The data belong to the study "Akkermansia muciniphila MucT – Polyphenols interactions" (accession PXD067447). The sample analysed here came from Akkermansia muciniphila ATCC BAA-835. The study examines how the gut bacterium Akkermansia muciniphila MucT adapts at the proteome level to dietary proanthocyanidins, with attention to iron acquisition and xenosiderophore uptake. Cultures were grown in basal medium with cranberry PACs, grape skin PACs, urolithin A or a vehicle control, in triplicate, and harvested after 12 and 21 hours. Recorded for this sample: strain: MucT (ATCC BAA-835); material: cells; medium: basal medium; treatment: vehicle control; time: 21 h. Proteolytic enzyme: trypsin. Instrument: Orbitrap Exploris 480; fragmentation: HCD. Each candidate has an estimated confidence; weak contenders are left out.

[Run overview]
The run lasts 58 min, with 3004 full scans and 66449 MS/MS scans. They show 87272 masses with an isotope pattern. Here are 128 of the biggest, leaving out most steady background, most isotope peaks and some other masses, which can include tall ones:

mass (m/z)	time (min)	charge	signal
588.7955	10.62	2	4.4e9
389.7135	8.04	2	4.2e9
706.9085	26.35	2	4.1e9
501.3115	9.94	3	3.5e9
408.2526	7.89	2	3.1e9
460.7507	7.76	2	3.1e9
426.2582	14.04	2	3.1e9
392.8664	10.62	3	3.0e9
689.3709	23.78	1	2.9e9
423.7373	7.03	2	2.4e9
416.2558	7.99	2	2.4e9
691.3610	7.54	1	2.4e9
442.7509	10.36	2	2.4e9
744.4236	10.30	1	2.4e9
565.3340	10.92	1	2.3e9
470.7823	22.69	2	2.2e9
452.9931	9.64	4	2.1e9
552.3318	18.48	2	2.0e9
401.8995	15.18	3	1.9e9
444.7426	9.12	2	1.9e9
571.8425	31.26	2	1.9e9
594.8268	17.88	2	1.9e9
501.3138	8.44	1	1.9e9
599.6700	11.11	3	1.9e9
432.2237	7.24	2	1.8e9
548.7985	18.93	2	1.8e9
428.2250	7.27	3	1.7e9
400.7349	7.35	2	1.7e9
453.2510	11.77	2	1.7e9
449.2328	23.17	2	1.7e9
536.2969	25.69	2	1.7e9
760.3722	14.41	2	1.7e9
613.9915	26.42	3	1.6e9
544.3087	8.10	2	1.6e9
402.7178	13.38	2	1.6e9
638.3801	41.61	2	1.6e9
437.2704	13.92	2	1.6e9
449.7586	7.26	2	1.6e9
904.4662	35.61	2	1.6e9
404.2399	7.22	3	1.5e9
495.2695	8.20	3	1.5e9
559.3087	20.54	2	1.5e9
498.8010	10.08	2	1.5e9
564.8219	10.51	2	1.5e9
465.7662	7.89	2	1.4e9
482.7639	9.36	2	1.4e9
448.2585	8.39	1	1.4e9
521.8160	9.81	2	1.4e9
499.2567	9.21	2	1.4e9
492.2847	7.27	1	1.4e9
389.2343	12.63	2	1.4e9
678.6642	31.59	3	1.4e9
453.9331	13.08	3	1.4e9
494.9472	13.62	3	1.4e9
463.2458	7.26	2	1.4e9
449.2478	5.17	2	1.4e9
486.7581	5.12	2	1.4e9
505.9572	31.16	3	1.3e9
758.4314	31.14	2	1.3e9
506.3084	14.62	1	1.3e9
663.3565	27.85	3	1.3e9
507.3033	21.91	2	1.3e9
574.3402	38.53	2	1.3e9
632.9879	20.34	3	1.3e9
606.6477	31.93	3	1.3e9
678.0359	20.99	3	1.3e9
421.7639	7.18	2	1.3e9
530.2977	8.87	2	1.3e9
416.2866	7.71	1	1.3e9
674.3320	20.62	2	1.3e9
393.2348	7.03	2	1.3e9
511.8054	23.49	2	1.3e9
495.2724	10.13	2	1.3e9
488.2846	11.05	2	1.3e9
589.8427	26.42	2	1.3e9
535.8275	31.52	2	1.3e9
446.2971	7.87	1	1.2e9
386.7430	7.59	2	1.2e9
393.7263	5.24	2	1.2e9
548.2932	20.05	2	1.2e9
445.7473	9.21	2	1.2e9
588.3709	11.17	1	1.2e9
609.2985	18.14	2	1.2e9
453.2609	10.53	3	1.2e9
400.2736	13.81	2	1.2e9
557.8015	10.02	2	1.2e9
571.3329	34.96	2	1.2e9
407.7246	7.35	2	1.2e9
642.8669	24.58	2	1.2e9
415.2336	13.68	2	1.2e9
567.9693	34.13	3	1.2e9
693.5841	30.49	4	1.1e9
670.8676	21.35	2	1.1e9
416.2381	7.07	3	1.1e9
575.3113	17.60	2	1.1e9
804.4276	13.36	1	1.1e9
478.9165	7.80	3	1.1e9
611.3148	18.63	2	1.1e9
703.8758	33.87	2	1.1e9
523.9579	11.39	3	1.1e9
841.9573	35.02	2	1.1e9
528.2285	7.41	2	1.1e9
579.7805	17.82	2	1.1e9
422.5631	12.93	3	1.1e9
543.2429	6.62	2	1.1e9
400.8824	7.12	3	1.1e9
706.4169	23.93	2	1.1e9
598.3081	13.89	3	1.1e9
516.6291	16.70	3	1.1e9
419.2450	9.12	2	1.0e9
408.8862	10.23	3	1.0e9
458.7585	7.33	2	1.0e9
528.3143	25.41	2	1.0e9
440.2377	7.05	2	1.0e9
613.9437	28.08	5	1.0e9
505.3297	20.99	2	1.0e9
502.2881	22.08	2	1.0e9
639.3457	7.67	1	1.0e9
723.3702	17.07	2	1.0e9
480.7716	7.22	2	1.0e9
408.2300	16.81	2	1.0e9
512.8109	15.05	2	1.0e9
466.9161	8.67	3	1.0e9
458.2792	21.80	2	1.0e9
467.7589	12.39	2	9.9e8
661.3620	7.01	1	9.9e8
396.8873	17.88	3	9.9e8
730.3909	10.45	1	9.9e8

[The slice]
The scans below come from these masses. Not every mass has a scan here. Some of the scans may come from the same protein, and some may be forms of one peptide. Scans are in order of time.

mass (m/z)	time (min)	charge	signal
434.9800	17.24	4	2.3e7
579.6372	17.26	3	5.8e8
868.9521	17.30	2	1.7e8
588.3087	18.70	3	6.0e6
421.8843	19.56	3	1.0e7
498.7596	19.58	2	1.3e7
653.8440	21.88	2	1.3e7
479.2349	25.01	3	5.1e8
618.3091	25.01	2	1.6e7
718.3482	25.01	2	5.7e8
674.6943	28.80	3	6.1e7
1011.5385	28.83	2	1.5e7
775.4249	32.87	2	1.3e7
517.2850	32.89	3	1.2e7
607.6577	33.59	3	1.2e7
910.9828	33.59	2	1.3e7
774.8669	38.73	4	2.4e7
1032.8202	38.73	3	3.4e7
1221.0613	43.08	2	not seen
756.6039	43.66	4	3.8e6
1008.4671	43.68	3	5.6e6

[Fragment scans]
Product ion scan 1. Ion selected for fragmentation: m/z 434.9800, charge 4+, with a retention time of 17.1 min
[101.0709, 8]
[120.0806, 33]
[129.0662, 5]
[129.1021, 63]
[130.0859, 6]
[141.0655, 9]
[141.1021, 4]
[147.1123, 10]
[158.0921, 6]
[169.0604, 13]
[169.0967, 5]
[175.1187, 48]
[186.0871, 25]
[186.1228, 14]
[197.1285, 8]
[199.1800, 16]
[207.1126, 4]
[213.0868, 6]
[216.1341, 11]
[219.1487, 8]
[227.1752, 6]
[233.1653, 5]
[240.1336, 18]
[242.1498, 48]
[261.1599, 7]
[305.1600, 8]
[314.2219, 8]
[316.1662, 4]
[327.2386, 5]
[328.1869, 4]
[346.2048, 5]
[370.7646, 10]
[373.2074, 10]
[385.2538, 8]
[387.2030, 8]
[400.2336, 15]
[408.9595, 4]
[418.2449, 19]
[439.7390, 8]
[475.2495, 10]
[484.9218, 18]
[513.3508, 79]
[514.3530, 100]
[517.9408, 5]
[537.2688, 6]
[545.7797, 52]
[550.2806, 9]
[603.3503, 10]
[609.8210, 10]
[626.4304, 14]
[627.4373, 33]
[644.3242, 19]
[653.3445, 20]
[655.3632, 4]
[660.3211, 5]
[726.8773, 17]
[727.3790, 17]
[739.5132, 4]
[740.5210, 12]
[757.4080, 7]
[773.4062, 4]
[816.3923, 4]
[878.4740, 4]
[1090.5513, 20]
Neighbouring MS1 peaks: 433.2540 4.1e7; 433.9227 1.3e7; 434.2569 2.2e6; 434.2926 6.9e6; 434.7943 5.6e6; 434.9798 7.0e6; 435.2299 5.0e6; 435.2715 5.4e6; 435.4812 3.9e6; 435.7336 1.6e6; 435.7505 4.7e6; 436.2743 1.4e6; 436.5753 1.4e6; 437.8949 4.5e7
Peak labels: 147.1123 (y1) | 346.2048 (y3) | 475.2495 (y4) | 603.3503 (y5) | 878.4740 (y7) | 439.7390 (y7^2) | 1090.5513 (y9) | 545.7797 (y9^2) | 609.8210 (y10^2) | 653.3445 (y11^2) | 726.8773 (y12^2) | 484.9218 (y12^3) | 517.9408 (y13^3) | 186.0871 (b2) | 129.1021 (y1-18) | 130.0859 (y1-17) | 537.2688 (y9-17^2) | 169.0604 (b2-17) | 727.3790 (b7-17) | 158.0921 (a2) | 101.0709 (imm(Q)) | 120.0806 (imm(F))
Candidates, best first: {"ANVFSKPDFQKEAQK": "very strong"}
Probably mixed in: GALLPLRK (2+, m/z 434.29): 129.0662 (b2) | 242.1498 (b3) | 513.3508 (y4) | 626.4304 (y5) | 739.5132 (y6)

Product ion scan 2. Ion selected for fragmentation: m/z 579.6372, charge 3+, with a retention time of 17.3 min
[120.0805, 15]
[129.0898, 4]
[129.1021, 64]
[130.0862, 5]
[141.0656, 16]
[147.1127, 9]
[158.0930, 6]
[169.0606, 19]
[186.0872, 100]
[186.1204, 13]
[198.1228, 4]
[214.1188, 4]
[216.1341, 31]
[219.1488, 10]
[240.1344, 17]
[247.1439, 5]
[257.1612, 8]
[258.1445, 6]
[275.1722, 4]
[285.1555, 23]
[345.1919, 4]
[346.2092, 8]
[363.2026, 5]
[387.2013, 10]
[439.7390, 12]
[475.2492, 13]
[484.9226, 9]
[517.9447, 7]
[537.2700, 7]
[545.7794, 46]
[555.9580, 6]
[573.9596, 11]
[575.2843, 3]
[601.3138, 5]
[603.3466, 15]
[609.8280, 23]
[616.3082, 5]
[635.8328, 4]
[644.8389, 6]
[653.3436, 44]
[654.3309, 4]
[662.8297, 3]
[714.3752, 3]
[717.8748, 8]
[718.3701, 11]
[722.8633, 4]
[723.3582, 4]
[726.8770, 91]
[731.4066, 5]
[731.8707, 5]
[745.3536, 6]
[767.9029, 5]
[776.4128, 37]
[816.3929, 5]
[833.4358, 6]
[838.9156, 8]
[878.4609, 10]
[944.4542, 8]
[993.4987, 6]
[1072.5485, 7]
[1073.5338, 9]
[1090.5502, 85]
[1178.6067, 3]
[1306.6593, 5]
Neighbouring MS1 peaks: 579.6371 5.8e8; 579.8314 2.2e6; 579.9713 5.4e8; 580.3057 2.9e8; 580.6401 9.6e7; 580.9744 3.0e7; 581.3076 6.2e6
Same neutral mass as scan 1, in a different charge state and at about the same time. Recurring here: scan 1's y7^2, y9, y9^2, y10^2, y11^2, y12^2, y12^3 and y13^3.
Peak labels: 147.1127 (y1) | 275.1722 (y2) | 346.2092 (y3) | 475.2492 (y4) | 603.3466 (y5) | 731.4066 (y6) | 439.7390 (y7^2) | 993.4987 (y8) | 1090.5502 (y9) | 545.7794 (y9^2) | 609.8280 (y10^2) | 653.3436 (y11^2) | 726.8770 (y12^2) | 484.9226 (y12^3) | 776.4128 (y13^2) | 517.9447 (y13^3) | 833.4358 (y14^2) | 555.9580 (y14^3) | 186.0872 (b2) | 285.1555 (b3) | 731.8707 (b13^2) | 129.1021 (y1-18) | 130.0862 (y1-17) | 258.1445 (y2-17) | 714.3752 (y6-17) | 1072.5485 (y9-18) | 1073.5338 (y9-17) | 537.2700 (y9-17^2) | 601.3138 (y10-17^2) | 717.8748 (y12-18^2) | 718.3701 (y12-17^2) | 767.9029 (y13-17^2) | 169.0606 (b2-17) | 722.8633 (b13-18^2) | 723.3582 (b13-17^2) | 158.0930 (a2) | 257.1612 (a3) | 573.9596 (p-17^3) | 198.1228 (int(SK-18)) | 214.1188 (int(NV)) | 216.1341 (int(SK)) | 219.1488 (int(VF-28)) | 247.1439 (int(VF)) | 345.1919 (int(FSK-18)) | 363.2026 (int(FSK)) | 616.3082 (int(PDFQK)) | 745.3536 (int(PDFQKE)) | 120.0805 (imm(F))
Candidates, best first: {"ANVFSKPDFQKEAQK": "very strong"}

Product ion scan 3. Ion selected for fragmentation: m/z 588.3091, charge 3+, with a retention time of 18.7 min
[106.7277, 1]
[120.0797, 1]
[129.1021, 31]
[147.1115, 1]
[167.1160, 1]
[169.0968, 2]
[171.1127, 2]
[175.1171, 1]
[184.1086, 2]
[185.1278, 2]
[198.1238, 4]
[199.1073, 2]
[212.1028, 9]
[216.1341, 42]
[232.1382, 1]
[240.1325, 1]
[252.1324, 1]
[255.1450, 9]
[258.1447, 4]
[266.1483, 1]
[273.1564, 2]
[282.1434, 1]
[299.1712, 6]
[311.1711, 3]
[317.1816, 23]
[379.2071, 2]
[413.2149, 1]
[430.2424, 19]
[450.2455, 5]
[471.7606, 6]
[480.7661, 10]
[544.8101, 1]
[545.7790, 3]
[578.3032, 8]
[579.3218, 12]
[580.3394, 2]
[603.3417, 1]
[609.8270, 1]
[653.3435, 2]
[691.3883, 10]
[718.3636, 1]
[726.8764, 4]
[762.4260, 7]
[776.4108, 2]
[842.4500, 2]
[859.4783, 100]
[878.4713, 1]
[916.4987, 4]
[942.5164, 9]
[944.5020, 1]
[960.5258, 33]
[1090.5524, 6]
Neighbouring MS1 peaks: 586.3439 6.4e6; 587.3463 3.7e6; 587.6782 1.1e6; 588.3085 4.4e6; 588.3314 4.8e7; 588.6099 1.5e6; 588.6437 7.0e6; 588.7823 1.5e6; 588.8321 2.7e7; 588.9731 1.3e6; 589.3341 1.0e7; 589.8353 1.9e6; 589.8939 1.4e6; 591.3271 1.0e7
Peak labels: 147.1115 (y1) | 603.3417 (y5) | 878.4713 (y7) | 1090.5524 (y9) | 545.7790 (y9^2) | 609.8270 (y10^2) | 653.3435 (y11^2) | 726.8764 (y12^2) | 776.4108 (y13^2) | 212.1028 (b2) | 311.1711 (b3) | 129.1021 (y1-18) | 258.1447 (y2-17) | 718.3636 (y12-17^2) | 184.1086 (a2) | 120.0797 (imm(F))
Candidates, best first: {"[Delta:H(2)C(2)]-ANVFSKPDFQKEAQK": "very weak"}

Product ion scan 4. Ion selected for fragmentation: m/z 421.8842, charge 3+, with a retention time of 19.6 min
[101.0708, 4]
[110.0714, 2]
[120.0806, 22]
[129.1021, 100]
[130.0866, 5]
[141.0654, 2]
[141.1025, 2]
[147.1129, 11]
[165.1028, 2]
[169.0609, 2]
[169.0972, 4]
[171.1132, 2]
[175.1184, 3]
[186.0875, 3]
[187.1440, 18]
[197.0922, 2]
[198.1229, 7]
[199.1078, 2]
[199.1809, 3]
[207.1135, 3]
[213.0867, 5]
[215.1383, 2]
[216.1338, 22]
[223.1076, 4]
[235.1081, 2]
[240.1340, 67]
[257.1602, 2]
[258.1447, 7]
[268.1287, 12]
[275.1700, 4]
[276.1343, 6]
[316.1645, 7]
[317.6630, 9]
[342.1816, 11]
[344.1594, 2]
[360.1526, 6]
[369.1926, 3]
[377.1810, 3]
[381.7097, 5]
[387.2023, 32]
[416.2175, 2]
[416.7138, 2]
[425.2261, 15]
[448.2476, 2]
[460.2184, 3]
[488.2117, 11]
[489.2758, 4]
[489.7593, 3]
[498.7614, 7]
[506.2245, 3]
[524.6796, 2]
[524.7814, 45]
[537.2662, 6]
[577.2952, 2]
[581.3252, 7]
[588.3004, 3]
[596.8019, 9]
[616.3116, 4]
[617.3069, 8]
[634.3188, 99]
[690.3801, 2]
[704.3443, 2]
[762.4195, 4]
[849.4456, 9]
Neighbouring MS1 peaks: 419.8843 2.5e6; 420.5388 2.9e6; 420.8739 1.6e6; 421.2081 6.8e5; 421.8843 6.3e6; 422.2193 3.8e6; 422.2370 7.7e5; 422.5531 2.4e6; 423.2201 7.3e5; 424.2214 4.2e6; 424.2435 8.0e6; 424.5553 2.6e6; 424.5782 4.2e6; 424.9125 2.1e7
Against scan 2, this peptide measures about 473.26 Da lighter. The peaks in common include scan 2's y1 and y2. Moved by the same mass, divided by the ion's charge: scan 2's y14^2 to 596.8019 (y10^2 here).
Peak labels: 147.1129 (y1) | 275.1700 (y2) | 537.2662 (y4) | 634.3188 (y5) | 317.6630 (y5^2) | 762.4195 (y6) | 381.7097 (y6^2) | 849.4456 (y7) | 425.2261 (y7^2) | 498.7614 (y8^2) | 596.8019 (y10^2) | 169.0609 (b2) | 268.1287 (b3) | 129.1021 (y1-18) | 130.0866 (y1-17) | 257.1602 (y2-18) | 258.1447 (y2-17) | 616.3116 (y5-18) | 416.2175 (y7-18^2) | 416.7138 (y7-17^2) | 489.7593 (y8-18^2) | 141.0654 (a2) | 240.1340 (a3) | 169.0972 (int(N[Ammonia-loss]V-28)) | 197.0922 (int(N[Ammonia-loss]V)) | 198.1229 (int(SK-18)) | 207.1135 (int(FS-28)) | 213.0867 (int(PD)) | 216.1338 (int(SK)) | 235.1081 (int(FS)) | 276.1343 (int(FQ)) | 344.1594 (int(N[Ammonia-loss]VF)) | 360.1526 (int(PDF)) | 488.2117 (int(PDFQ)) | 101.0708 (imm(Q)) | 120.0806 (imm(F))
Candidates, best first: {"AN[Ammonia-loss]VFSKPDFQK": "moderate"}

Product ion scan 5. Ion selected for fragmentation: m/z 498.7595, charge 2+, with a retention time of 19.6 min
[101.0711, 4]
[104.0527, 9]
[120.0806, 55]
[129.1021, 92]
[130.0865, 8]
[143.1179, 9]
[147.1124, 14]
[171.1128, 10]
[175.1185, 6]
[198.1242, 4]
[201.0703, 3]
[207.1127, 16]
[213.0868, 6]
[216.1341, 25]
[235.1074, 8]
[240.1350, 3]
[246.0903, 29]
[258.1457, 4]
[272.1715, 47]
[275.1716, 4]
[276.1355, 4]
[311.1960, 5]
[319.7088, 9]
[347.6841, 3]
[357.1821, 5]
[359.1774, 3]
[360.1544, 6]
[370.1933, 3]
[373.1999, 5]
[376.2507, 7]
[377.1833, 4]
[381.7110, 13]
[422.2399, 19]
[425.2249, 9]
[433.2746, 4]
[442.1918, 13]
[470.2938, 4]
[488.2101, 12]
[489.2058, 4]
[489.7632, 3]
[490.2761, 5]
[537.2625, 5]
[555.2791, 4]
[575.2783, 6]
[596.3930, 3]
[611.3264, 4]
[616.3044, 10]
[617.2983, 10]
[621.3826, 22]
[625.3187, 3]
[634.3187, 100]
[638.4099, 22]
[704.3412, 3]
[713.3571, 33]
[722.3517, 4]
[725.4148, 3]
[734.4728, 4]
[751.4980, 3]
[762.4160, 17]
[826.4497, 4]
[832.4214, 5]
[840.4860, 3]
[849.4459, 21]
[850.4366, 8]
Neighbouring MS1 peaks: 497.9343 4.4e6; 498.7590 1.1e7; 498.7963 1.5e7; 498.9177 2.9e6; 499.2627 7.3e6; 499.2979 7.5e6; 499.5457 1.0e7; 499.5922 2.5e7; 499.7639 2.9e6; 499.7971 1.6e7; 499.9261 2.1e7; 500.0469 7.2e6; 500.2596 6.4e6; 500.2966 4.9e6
Peak labels: 147.1124 (y1) | 275.1716 (y2) | 422.2399 (y3) | 537.2625 (y4) | 634.3187 (y5) | 762.4160 (y6) | 381.7110 (y6^2) | 849.4459 (y7) | 425.2249 (y7^2) | 235.1074 (b2) | 575.2783 (b5) | 722.3517 (b6) | 129.1021 (y1-18) | 130.0865 (y1-17) | 258.1457 (y2-17) | 616.3044 (y5-18) | 617.2983 (y5-17) | 373.1999 (y6-17^2) | 832.4214 (y7-17) | 704.3412 (b6-18) | 207.1127 (a2) | 198.1242 (int(SK-18)) | 213.0868 (int(PD)) | 216.1341 (int(SK)) | 276.1355 (int(FQ)) | 360.1544 (int(PDF)) | 488.2101 (int(PDFQ)) | 101.0711 (imm(Q)) | 120.0806 (imm(F))
Candidates, best first: {"FSKPDFQK": "very strong"}

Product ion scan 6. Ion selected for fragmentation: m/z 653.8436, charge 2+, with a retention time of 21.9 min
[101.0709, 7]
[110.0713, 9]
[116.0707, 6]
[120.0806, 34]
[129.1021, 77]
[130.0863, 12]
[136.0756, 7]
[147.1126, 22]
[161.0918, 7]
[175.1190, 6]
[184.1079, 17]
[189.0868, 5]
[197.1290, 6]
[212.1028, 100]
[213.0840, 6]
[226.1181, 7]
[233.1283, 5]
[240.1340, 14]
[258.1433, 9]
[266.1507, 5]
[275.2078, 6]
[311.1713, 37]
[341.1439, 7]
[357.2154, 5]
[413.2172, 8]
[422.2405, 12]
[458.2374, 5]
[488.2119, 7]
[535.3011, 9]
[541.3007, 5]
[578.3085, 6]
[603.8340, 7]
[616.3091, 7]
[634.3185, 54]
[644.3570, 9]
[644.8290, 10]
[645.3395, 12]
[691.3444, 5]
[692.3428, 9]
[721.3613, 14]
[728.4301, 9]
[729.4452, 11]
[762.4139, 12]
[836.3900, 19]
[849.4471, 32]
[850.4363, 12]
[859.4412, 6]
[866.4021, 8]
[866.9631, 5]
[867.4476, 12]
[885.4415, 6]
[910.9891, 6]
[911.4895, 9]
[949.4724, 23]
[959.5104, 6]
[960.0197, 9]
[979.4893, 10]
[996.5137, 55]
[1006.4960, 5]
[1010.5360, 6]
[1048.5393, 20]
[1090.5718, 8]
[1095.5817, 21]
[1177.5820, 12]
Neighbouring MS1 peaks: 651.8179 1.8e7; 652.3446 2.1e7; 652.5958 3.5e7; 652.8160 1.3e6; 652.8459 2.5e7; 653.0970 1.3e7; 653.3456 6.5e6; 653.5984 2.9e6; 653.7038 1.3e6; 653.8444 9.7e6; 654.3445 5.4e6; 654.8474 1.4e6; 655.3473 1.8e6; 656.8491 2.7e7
Relative to scan 5, the neutral mass is about 310.17 Da heavier. The peaks in common include scan 5's y1, y3, y5, y6 and y7. Shifted by that mass: scan 5's b5 to 885.4415 (b8 here).
Peak labels: 147.1126 (y1) | 422.2405 (y3) | 634.3185 (y5) | 762.4139 (y6) | 849.4471 (y7) | 996.5137 (y8) | 1095.5817 (y9) | 212.1028 (b2) | 311.1713 (b3) | 458.2374 (b4) | 885.4415 (b8) | 129.1021 (y1-18) | 130.0863 (y1-17) | 258.1433 (y2-17) | 616.3091 (y5-18) | 979.4893 (y8-17) | 184.1079 (a2) | 488.2119 (int(PDFQ)) | 101.0709 (imm(Q)) | 120.0806 (imm(F))
Candidates, best first: {"[Delta:H(2)C(2)]-ANVFSKPDFQK": "strong"}

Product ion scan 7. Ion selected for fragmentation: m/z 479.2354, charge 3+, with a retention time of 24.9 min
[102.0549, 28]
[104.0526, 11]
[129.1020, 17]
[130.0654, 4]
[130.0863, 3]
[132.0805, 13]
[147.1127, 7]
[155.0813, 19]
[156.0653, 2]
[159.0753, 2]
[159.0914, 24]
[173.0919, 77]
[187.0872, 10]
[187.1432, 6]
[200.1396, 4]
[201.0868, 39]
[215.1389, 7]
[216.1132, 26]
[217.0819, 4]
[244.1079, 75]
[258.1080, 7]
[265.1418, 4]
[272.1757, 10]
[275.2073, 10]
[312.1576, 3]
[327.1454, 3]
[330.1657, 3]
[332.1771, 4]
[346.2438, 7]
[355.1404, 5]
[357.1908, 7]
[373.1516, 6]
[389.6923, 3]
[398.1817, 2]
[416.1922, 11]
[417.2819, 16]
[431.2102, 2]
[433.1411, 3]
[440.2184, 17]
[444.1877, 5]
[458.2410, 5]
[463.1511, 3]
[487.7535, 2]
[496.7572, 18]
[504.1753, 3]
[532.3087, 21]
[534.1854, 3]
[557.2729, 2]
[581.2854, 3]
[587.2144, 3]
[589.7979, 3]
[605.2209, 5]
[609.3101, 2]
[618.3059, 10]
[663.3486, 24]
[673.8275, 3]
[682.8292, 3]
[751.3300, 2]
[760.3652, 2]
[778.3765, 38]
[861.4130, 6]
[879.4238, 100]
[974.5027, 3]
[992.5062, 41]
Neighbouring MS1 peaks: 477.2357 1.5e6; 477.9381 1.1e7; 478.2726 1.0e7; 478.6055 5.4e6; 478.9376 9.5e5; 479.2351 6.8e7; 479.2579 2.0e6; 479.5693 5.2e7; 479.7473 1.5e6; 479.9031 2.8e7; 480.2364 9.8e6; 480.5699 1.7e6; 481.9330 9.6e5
Peak labels: 147.1127 (y1) | 275.2073 (y2) | 346.2438 (y3) | 417.2819 (y4) | 532.3087 (y5) | 663.3486 (y6) | 332.1771 (y6^2) | 778.3765 (y7) | 389.6923 (y7^2) | 879.4238 (y8) | 440.2184 (y8^2) | 992.5062 (y9) | 496.7572 (y9^2) | 589.7979 (y10^2) | 618.3059 (y11^2) | 682.8292 (y12^2) | 201.0868 (b2) | 258.1080 (b3) | 444.1877 (b4) | 557.2729 (b5) | 129.1020 (y1-18) | 130.0863 (y1-17) | 760.3652 (y7-18) | 861.4130 (y8-18) | 431.2102 (y8-18^2) | 974.5027 (y9-18) | 487.7535 (y9-18^2) | 581.2854 (y10-17^2) | 673.8275 (y12-18^2) | 173.0919 (a2) | 416.1922 (a4) | 187.1432 (int(IT-28)) | 200.1396 (int(AK)) | 215.1389 (int(IT)) | 216.1132 (int(GW-28)) | 217.0819 (int(TD)) | 244.1079 (int(GW)) | 312.1576 (int(ITD-18)) | 330.1657 (int(ITD)) | 355.1404 (int(EGW-18)) | 357.1908 (int(GWI)) | 373.1516 (int(EGW)) | 433.1411 (int(DMDA)) | 458.2410 (int(GWIT)) | 463.1511 (int(TDMD)) | 102.0549 (imm(E)) | 104.0526 (imm(M)) | 159.0914 (imm(W))
Candidates, best first: {"AEGWITDMDAAKK": "very strong"}

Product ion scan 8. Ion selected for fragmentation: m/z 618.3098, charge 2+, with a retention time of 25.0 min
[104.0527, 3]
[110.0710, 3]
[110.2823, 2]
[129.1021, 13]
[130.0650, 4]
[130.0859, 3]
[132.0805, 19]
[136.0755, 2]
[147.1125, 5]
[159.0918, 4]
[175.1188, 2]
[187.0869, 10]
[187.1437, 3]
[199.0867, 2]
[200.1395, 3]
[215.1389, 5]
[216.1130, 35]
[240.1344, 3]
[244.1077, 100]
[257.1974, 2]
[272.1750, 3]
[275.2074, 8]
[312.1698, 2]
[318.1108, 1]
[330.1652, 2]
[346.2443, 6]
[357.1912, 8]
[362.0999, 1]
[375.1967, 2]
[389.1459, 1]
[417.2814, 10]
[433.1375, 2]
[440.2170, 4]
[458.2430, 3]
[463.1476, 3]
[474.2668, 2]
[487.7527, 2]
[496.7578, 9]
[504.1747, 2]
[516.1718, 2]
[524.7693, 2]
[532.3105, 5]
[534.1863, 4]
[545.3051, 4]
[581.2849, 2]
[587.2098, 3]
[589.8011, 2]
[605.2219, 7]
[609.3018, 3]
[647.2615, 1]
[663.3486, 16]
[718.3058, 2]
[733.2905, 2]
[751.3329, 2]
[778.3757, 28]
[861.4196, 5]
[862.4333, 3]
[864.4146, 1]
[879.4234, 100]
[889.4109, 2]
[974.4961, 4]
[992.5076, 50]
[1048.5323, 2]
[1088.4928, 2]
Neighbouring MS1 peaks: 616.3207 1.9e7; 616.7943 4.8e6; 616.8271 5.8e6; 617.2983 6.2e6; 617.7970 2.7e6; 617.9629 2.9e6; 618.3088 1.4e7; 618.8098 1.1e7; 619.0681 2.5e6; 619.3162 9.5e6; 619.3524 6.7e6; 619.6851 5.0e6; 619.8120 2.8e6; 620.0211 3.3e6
Against scan 7, this peptide measures about 200.08 Da lighter. The two peak together, so the shorter may have broken off the longer in the ion source. Shared peaks include scan 7's y5, y6, y7, y8, y8^2, y9, y9^2 and y10^2. Moved by the same mass: that scan's b4 to 244.1077 (b2 here), b5 to 357.1912 (b3 here).
Peak labels: 147.1125 (y1) | 275.2074 (y2) | 346.2443 (y3) | 417.2814 (y4) | 532.3105 (y5) | 663.3486 (y6) | 778.3757 (y7) | 879.4234 (y8) | 440.2170 (y8^2) | 992.5076 (y9) | 496.7578 (y9^2) | 589.8011 (y10^2) | 244.1077 (b2) | 357.1912 (b3) | 458.2430 (b4) | 129.1021 (y1-18) | 130.0859 (y1-17) | 257.1974 (y2-18) | 861.4196 (y8-18) | 974.4961 (y9-18) | 487.7527 (y9-18^2) | 581.2849 (y10-17^2) | 216.1130 (a2) | 609.3018 (p-18^2) | 187.1437 (int(IT-28)) | 200.1395 (int(AK)) | 215.1389 (int(IT)) | 318.1108 (int(MDA)) | 330.1652 (int(ITD)) | 362.0999 (int(DMD)) | 389.1459 (int(MDAA)) | 433.1375 (int(DMDA)) | 463.1476 (int(TDMD)) | 104.0527 (imm(M)) | 159.0918 (imm(W))
Candidates, best first: {"GWITDMDAAKK": "very strong"}

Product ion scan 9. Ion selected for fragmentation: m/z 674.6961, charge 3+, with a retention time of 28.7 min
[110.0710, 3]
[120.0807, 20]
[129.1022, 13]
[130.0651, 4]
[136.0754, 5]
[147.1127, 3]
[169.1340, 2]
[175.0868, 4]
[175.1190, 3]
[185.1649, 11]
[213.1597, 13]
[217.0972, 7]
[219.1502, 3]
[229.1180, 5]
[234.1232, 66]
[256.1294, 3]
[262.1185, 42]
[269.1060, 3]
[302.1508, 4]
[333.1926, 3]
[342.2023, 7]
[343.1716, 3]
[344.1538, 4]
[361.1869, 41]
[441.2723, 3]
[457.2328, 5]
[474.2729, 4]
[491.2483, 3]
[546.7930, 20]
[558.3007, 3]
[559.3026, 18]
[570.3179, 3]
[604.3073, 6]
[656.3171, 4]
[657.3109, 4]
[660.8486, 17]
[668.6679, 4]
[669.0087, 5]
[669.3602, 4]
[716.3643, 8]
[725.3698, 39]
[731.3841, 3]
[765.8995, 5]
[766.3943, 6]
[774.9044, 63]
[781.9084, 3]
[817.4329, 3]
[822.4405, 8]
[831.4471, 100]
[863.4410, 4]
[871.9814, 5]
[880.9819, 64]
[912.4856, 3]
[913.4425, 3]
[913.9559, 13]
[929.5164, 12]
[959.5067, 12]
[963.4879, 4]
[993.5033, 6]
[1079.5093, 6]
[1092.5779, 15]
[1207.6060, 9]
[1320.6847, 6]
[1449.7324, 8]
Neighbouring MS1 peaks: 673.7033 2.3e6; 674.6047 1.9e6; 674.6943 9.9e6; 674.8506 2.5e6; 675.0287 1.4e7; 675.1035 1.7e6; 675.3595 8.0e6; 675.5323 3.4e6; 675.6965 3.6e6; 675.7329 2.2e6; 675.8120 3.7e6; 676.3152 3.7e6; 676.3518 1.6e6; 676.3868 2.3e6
Peak labels: 147.1127 (y1) | 491.2483 (y4) | 929.5164 (y8) | 1092.5779 (y9) | 546.7930 (y9^2) | 1207.6060 (y10) | 604.3073 (y10^2) | 1320.6847 (y11) | 660.8486 (y11^2) | 1449.7324 (y12) | 725.3698 (y12^2) | 774.9044 (y13^2) | 831.4471 (y14^2) | 880.9819 (y15^2) | 262.1185 (b2) | 361.1869 (b3) | 474.2729 (b4) | 129.1022 (y1-18) | 716.3643 (y12-18^2) | 765.8995 (y13-18^2) | 766.3943 (y13-17^2) | 871.9814 (y15-18^2) | 912.4856 (b8-18) | 234.1232 (a2) | 333.1926 (a3) | 185.1649 (int(VL-28)) | 213.1597 (int(VL)) | 229.1180 (int(VE)) | 342.2023 (int(LVE)) | 441.2723 (int(VLVE)) | 457.2328 (int(VELD)) | 120.0807 (imm(F)) | 136.0754 (imm(Y))
Candidates, best first: {"NFVLVELDYPRGKEQSK": "very strong"}

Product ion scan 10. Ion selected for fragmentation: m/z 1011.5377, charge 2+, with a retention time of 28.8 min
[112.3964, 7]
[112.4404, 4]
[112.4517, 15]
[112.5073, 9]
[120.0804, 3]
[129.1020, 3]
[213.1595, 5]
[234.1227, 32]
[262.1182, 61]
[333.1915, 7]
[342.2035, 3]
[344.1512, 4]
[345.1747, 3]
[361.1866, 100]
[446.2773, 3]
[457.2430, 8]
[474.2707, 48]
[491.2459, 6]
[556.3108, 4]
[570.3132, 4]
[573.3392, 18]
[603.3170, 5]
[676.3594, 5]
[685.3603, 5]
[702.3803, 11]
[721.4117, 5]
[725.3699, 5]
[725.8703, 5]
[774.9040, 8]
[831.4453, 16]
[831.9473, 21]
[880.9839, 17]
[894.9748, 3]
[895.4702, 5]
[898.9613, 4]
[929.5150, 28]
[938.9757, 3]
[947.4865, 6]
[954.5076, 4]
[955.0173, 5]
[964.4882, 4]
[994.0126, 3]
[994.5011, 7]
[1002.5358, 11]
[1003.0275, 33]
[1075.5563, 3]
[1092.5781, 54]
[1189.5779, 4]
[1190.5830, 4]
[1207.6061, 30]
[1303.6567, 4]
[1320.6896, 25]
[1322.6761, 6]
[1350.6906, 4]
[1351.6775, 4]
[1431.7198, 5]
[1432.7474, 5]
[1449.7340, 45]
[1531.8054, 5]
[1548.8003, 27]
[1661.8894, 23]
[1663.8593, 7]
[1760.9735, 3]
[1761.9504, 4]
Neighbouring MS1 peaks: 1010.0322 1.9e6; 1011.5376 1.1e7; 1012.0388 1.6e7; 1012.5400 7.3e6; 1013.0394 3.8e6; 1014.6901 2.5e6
Same neutral mass as scan 9, at another charge and at about the same time. Shared peaks include scan 9's y9, y10, y11, y12, y12^2, y13^2, y14^2 and y15^2.
Peak labels: 491.2459 (y4) | 676.3594 (y6) | 929.5150 (y8) | 1092.5781 (y9) | 1207.6061 (y10) | 1320.6896 (y11) | 1449.7340 (y12) | 725.3699 (y12^2) | 1548.8003 (y13) | 774.9040 (y13^2) | 1661.8894 (y14) | 831.4453 (y14^2) | 880.9839 (y15^2) | 954.5076 (y16^2) | 262.1182 (b2) | 361.1866 (b3) | 474.2707 (b4) | 573.3392 (b5) | 702.3803 (b6) | 894.9748 (b15^2) | 129.1020 (y1-18) | 345.1747 (y3-17) | 1190.5830 (y10-17) | 1303.6567 (y11-17) | 1431.7198 (y12-18) | 457.2430 (b4-17) | 556.3108 (b5-17) | 685.3603 (b6-17) | 234.1227 (a2) | 333.1915 (a3) | 446.2773 (a4) | 1002.5358 (p-18^2) | 1003.0275 (p-17^2) | 213.1595 (int(VL)) | 342.2035 (int(LVE)) | 120.0804 (imm(F)) | 725.8703 (y12^2 M+1) | 831.9473 (y14^2 M+1) | 895.4702 (b15^2 M+1) | 955.0173 (y16^2 M+1)
Candidates, best first: {"NFVLVELDYPRGKEQSK": "very strong"}

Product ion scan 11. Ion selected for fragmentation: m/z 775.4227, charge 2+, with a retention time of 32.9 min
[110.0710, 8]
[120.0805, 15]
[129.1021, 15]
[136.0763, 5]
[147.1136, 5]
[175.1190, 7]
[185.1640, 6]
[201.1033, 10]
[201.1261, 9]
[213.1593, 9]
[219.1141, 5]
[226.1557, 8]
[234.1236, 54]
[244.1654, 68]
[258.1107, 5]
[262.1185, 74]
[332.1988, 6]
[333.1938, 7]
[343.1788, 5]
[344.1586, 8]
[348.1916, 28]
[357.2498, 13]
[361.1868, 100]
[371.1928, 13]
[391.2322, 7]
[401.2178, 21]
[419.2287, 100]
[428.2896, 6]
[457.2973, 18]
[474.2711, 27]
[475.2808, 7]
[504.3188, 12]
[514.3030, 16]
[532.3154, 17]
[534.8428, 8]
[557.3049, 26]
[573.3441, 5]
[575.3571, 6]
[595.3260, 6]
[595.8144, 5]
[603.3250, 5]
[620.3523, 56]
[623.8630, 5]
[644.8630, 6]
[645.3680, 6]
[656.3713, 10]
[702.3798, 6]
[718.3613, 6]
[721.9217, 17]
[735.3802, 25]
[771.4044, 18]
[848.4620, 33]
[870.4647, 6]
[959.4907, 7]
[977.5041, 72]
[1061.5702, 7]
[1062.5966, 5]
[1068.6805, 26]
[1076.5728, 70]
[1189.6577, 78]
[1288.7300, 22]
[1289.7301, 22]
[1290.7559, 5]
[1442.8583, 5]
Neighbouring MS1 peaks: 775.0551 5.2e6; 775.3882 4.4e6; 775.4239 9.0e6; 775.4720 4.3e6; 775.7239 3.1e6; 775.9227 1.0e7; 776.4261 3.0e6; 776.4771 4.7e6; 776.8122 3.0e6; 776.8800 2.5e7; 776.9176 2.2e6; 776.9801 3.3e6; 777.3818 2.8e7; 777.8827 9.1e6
Against scan 10, the neutral mass is about 472.23 Da lighter. Shared peaks include that scan's b2, b3, b4, b5 and b6. Moved by the same mass: scan 10's y9 to 620.3523 (y5 here), y10 to 735.3802 (y6 here), y11 to 848.4620 (y7 here), y12 to 977.5041 (y8 here), y13 to 1076.5728 (y9 here).
Peak labels: 147.1136 (y1) | 620.3523 (y5) | 735.3802 (y6) | 848.4620 (y7) | 977.5041 (y8) | 1076.5728 (y9) | 1189.6577 (y10) | 595.3260 (y10^2) | 1288.7300 (y11) | 644.8630 (y11^2) | 262.1185 (b2) | 361.1868 (b3) | 474.2711 (b4) | 573.3441 (b5) | 702.3798 (b6) | 129.1021 (y1-18) | 603.3250 (y5-17) | 959.4907 (y8-18) | 343.1788 (b3-18) | 344.1586 (b3-17) | 234.1236 (a2) | 333.1938 (a3) | 185.1640 (int(VL-28)) | 213.1593 (int(VL)) | 120.0805 (imm(F)) | 136.0763 (imm(Y)) | 645.3680 (y11^2 M+1) | 1289.7301 (y11 M+1)
Candidates, best first: {"NFVLVELDYPRGK": "very strong"}

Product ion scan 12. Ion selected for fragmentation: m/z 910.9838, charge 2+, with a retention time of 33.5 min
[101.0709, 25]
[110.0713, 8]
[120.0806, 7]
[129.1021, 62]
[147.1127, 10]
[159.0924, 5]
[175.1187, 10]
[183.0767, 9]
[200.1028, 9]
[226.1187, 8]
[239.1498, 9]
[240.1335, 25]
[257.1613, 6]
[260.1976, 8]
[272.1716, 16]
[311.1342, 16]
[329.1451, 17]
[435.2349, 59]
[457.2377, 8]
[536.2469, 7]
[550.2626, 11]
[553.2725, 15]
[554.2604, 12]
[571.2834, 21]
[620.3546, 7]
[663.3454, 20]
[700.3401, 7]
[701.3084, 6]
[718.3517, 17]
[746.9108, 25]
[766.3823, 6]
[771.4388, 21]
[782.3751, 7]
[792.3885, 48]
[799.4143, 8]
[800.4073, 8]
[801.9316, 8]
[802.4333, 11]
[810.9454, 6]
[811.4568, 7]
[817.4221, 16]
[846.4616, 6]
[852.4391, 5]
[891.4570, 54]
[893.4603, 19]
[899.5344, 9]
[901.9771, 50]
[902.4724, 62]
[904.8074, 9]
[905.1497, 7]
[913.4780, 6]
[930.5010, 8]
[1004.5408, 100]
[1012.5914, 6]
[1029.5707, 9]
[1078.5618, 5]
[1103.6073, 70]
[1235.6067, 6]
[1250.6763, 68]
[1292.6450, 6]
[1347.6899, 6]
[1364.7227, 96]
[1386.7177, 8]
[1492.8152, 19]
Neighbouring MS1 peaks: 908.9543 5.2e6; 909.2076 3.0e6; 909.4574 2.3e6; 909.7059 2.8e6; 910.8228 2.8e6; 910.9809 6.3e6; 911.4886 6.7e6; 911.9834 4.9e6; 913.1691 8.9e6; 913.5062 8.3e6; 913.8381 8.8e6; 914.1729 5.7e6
Peak labels: 175.1187 (y1) | 272.1716 (y2) | 435.2349 (y3) | 550.2626 (y4) | 663.3454 (y5) | 792.3885 (y6) | 891.4570 (y7) | 1004.5408 (y8) | 1103.6073 (y9) | 1250.6763 (y10) | 1364.7227 (y11) | 1492.8152 (y12) | 746.9108 (y12^2) | 810.9454 (y13^2) | 846.4616 (y14^2) | 329.1451 (b3) | 457.2377 (b4) | 571.2834 (b5) | 718.3517 (b6) | 817.4221 (b7) | 930.5010 (b8) | 1029.5707 (b9) | 1386.7177 (b12) | 1347.6899 (y11-17) | 801.9316 (y13-18^2) | 802.4333 (y13-17^2) | 183.0767 (b2-18) | 311.1342 (b3-18) | 553.2725 (b5-18) | 554.2604 (b5-17) | 700.3401 (b6-18) | 799.4143 (b7-18) | 913.4780 (b8-17) | 901.9771 (p-18^2) | 902.4724 (p-17^2) | 200.1028 (int(AQ)) | 257.1613 (int(QK)) | 101.0709 (imm(Q)) | 120.0806 (imm(F))
Candidates, best first: {"EAQKNFVLVELDYPR": "very strong"}

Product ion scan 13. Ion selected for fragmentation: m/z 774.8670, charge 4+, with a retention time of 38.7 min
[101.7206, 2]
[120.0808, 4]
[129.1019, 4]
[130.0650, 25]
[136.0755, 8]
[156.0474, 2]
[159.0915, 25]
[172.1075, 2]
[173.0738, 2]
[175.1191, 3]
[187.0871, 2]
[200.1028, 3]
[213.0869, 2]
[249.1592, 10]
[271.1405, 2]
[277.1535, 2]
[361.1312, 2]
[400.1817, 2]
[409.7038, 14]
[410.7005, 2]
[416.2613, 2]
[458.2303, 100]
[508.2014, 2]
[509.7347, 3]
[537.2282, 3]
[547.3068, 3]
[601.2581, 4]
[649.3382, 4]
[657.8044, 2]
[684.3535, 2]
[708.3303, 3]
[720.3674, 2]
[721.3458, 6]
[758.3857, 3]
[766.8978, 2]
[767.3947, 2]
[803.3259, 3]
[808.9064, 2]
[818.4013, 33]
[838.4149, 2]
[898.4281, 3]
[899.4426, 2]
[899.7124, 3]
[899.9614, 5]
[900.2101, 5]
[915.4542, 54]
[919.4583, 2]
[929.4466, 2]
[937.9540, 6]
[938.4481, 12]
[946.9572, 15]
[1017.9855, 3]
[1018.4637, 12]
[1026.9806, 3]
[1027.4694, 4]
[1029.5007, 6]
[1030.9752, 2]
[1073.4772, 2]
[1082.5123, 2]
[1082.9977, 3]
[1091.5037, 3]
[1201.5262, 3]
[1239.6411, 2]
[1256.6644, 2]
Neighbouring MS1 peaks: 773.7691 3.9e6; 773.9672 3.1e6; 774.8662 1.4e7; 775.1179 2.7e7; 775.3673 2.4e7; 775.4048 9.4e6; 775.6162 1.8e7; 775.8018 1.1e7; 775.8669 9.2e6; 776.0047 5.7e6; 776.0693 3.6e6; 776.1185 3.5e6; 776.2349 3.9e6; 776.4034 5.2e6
Peak labels: 175.1191 (y1) | 416.2613 (y3) | 547.3068 (y4) | 721.3458 (y5) | 818.4013 (y6) | 409.7038 (y6^2) | 915.4542 (y7) | 458.2303 (y7^2) | 1018.4637 (y8) | 509.7347 (y8^2) | 200.1028 (b2) | 271.1405 (b3) | 400.1817 (b4) | 1256.6644 (b11) | 766.8978 (b13^2) | 946.9572 (b17^2) | 1091.5037 (b19^2) | 898.4281 (y7-17) | 1239.6411 (b11-17) | 684.3535 (b12-18^2) | 758.3857 (b13-17^2) | 808.9064 (b14-17^2) | 937.9540 (b17-18^2) | 938.4481 (b17-17^2) | 172.1075 (a2) | 120.0808 (imm(F)) | 159.0915 (imm(W)) | 767.3947 (b13^2 M+1)
Candidates, best first: {"QAAEQKKDLMIEFTGSDWCPPC[Propionamide]MQLR": "strong"}

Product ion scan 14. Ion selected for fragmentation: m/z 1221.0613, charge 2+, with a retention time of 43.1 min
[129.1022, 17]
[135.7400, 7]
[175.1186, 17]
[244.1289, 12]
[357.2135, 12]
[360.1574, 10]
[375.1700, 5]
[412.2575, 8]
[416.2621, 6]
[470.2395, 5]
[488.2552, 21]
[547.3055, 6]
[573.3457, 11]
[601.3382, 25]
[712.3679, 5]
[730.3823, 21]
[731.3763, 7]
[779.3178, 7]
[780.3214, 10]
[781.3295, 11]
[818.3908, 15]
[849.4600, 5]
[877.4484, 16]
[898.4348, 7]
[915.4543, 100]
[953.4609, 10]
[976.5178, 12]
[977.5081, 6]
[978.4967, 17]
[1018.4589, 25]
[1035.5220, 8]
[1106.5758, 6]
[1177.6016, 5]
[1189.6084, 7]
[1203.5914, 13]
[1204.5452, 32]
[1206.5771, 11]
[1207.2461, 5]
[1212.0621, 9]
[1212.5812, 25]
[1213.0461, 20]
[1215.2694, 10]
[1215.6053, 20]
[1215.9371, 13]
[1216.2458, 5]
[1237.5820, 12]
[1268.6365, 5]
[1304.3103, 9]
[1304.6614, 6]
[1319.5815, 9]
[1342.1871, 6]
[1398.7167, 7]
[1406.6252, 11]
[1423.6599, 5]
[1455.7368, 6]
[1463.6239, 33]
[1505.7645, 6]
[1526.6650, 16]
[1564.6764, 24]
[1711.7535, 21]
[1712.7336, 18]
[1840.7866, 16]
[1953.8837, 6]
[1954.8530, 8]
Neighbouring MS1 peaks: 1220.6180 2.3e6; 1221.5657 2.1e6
Relative to scan 13, the neutral mass is about 655.33 Da lighter. Shared peaks include scan 13's y1, y3, y4, y7 and y8. Moved by the same mass: that scan's b11 to 601.3382 (b5 here).
Peak labels: 175.1186 (y1) | 416.2621 (y3) | 547.3055 (y4) | 915.4543 (y7) | 1018.4589 (y8) | 1204.5452 (y9) | 1319.5815 (y10) | 1463.6239 (y12) | 1564.6764 (y13) | 1711.7535 (y14) | 1840.7866 (y15) | 1953.8837 (y16) | 244.1289 (b2) | 357.2135 (b3) | 488.2552 (b4) | 601.3382 (b5) | 730.3823 (b6) | 877.4484 (b7) | 978.4967 (b8) | 1035.5220 (b9) | 1237.5820 (b11) | 1423.6599 (b12) | 1526.6650 (b13) | 898.4348 (y7-17) | 470.2395 (b4-18) | 712.3679 (b6-18) | 573.3457 (a5) | 849.4600 (a7) | 1212.0621 (p-18^2) | 360.1574 (int(DLM))
Candidates, best first: {"KDLMIEFTGSDWCPPC[Propionamide]MQLR": "moderate"}

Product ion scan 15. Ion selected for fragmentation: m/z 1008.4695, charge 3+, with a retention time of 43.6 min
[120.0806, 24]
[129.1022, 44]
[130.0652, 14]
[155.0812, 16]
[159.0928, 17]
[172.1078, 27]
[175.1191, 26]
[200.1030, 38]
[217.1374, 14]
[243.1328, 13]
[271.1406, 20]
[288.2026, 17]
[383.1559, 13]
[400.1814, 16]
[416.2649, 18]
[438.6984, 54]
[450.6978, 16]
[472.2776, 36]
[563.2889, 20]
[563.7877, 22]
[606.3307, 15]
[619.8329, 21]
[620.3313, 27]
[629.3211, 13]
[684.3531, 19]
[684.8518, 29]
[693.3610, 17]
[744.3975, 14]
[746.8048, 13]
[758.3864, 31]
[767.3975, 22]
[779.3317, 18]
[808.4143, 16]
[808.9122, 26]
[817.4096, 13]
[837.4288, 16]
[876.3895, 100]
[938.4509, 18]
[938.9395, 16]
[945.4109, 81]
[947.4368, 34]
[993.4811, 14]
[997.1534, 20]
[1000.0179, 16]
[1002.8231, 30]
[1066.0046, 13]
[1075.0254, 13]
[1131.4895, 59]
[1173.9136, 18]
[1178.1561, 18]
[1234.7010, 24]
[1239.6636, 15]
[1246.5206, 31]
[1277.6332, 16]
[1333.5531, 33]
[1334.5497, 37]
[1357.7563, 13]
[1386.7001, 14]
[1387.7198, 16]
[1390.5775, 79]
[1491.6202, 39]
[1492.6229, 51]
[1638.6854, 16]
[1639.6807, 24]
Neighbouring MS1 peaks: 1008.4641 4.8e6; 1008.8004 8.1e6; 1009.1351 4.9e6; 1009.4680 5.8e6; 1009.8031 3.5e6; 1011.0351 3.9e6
Peak labels: -
Candidates, best first: not identified

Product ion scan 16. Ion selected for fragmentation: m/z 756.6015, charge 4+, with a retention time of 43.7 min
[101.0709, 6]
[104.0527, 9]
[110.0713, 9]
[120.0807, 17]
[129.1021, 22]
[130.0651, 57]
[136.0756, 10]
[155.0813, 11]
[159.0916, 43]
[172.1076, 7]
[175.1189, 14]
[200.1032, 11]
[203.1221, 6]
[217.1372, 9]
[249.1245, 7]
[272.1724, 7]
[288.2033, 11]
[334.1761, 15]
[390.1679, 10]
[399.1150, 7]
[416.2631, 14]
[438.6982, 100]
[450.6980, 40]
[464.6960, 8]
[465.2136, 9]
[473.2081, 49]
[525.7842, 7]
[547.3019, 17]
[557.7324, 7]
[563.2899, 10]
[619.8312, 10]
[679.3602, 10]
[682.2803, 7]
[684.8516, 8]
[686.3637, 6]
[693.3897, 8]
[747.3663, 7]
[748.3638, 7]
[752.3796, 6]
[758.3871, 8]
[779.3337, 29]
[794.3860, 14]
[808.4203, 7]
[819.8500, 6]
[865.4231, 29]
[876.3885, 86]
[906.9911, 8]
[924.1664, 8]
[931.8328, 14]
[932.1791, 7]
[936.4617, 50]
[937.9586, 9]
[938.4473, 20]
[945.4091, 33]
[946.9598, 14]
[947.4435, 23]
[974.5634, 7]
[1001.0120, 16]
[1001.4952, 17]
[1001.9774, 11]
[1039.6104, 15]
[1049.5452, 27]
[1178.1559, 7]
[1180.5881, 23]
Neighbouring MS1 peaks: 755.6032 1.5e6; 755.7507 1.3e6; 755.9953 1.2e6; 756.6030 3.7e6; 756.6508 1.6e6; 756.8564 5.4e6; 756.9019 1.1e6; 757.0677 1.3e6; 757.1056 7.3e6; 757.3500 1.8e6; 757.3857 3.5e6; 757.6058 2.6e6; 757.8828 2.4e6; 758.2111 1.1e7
Peak labels: -
Candidates, best first: not identified

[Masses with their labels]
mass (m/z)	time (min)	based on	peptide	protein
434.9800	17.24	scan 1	ANVFSKPDFQKEAQK	Thioredoxin domain (B2ULU7)
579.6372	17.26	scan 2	ANVFSKPDFQKEAQK	Thioredoxin domain (B2ULU7)
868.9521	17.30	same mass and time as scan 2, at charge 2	ANVFSKPDFQKEAQK	Thioredoxin domain (B2ULU7)
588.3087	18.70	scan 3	[Delta:H(2)C(2)]-ANVFSKPDFQKEAQK (only a guess)	Thioredoxin domain (B2ULU7), if the peptide is right
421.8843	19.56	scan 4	AN[Ammonia-loss]VFSKPDFQK (uncertain)	Thioredoxin domain (B2ULU7), if the peptide is right
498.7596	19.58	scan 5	FSKPDFQK	Thioredoxin domain (B2ULU7)
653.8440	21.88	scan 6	[Delta:H(2)C(2)]-ANVFSKPDFQK	Thioredoxin domain (B2ULU7)
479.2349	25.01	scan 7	AEGWITDMDAAKK	Thioredoxin domain (B2ULU7)
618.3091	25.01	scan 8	GWITDMDAAKK	Thioredoxin domain (B2ULU7)
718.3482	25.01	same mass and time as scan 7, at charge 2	AEGWITDMDAAKK	Thioredoxin domain (B2ULU7)
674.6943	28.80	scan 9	NFVLVELDYPRGKEQSK	Thioredoxin domain (B2ULU7)
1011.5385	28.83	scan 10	NFVLVELDYPRGKEQSK	Thioredoxin domain (B2ULU7)
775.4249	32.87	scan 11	NFVLVELDYPRGK	Thioredoxin domain (B2ULU7)
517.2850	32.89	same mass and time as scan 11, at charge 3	NFVLVELDYPRGK	Thioredoxin domain (B2ULU7)
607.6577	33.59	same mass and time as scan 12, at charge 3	EAQKNFVLVELDYPR	Thioredoxin domain (B2ULU7)
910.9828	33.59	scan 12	EAQKNFVLVELDYPR	Thioredoxin domain (B2ULU7)
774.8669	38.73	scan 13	QAAEQKKDLMIEFTGSDWCPPC[Propionamide]MQLR	Thioredoxin domain (B2ULU7)
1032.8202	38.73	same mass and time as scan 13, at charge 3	QAAEQKKDLMIEFTGSDWCPPC[Propionamide]MQLR	Thioredoxin domain (B2ULU7)
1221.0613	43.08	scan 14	KDLMIEFTGSDWCPPC[Propionamide]MQLR (uncertain)	Thioredoxin domain (B2ULU7), if the peptide is right
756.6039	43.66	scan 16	unlabelled	-
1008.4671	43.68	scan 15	unlabelled	-

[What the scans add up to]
- Scans 1, 2, 5, 6, 7, 8, 9, 10, 11, 12 and 13: 9 peptides of Thioredoxin domain (Amuc_0147, B2ULU7). These scans cover residues 20-90 of its 321 residues. Scans 3, 4 and 14 may belong here too.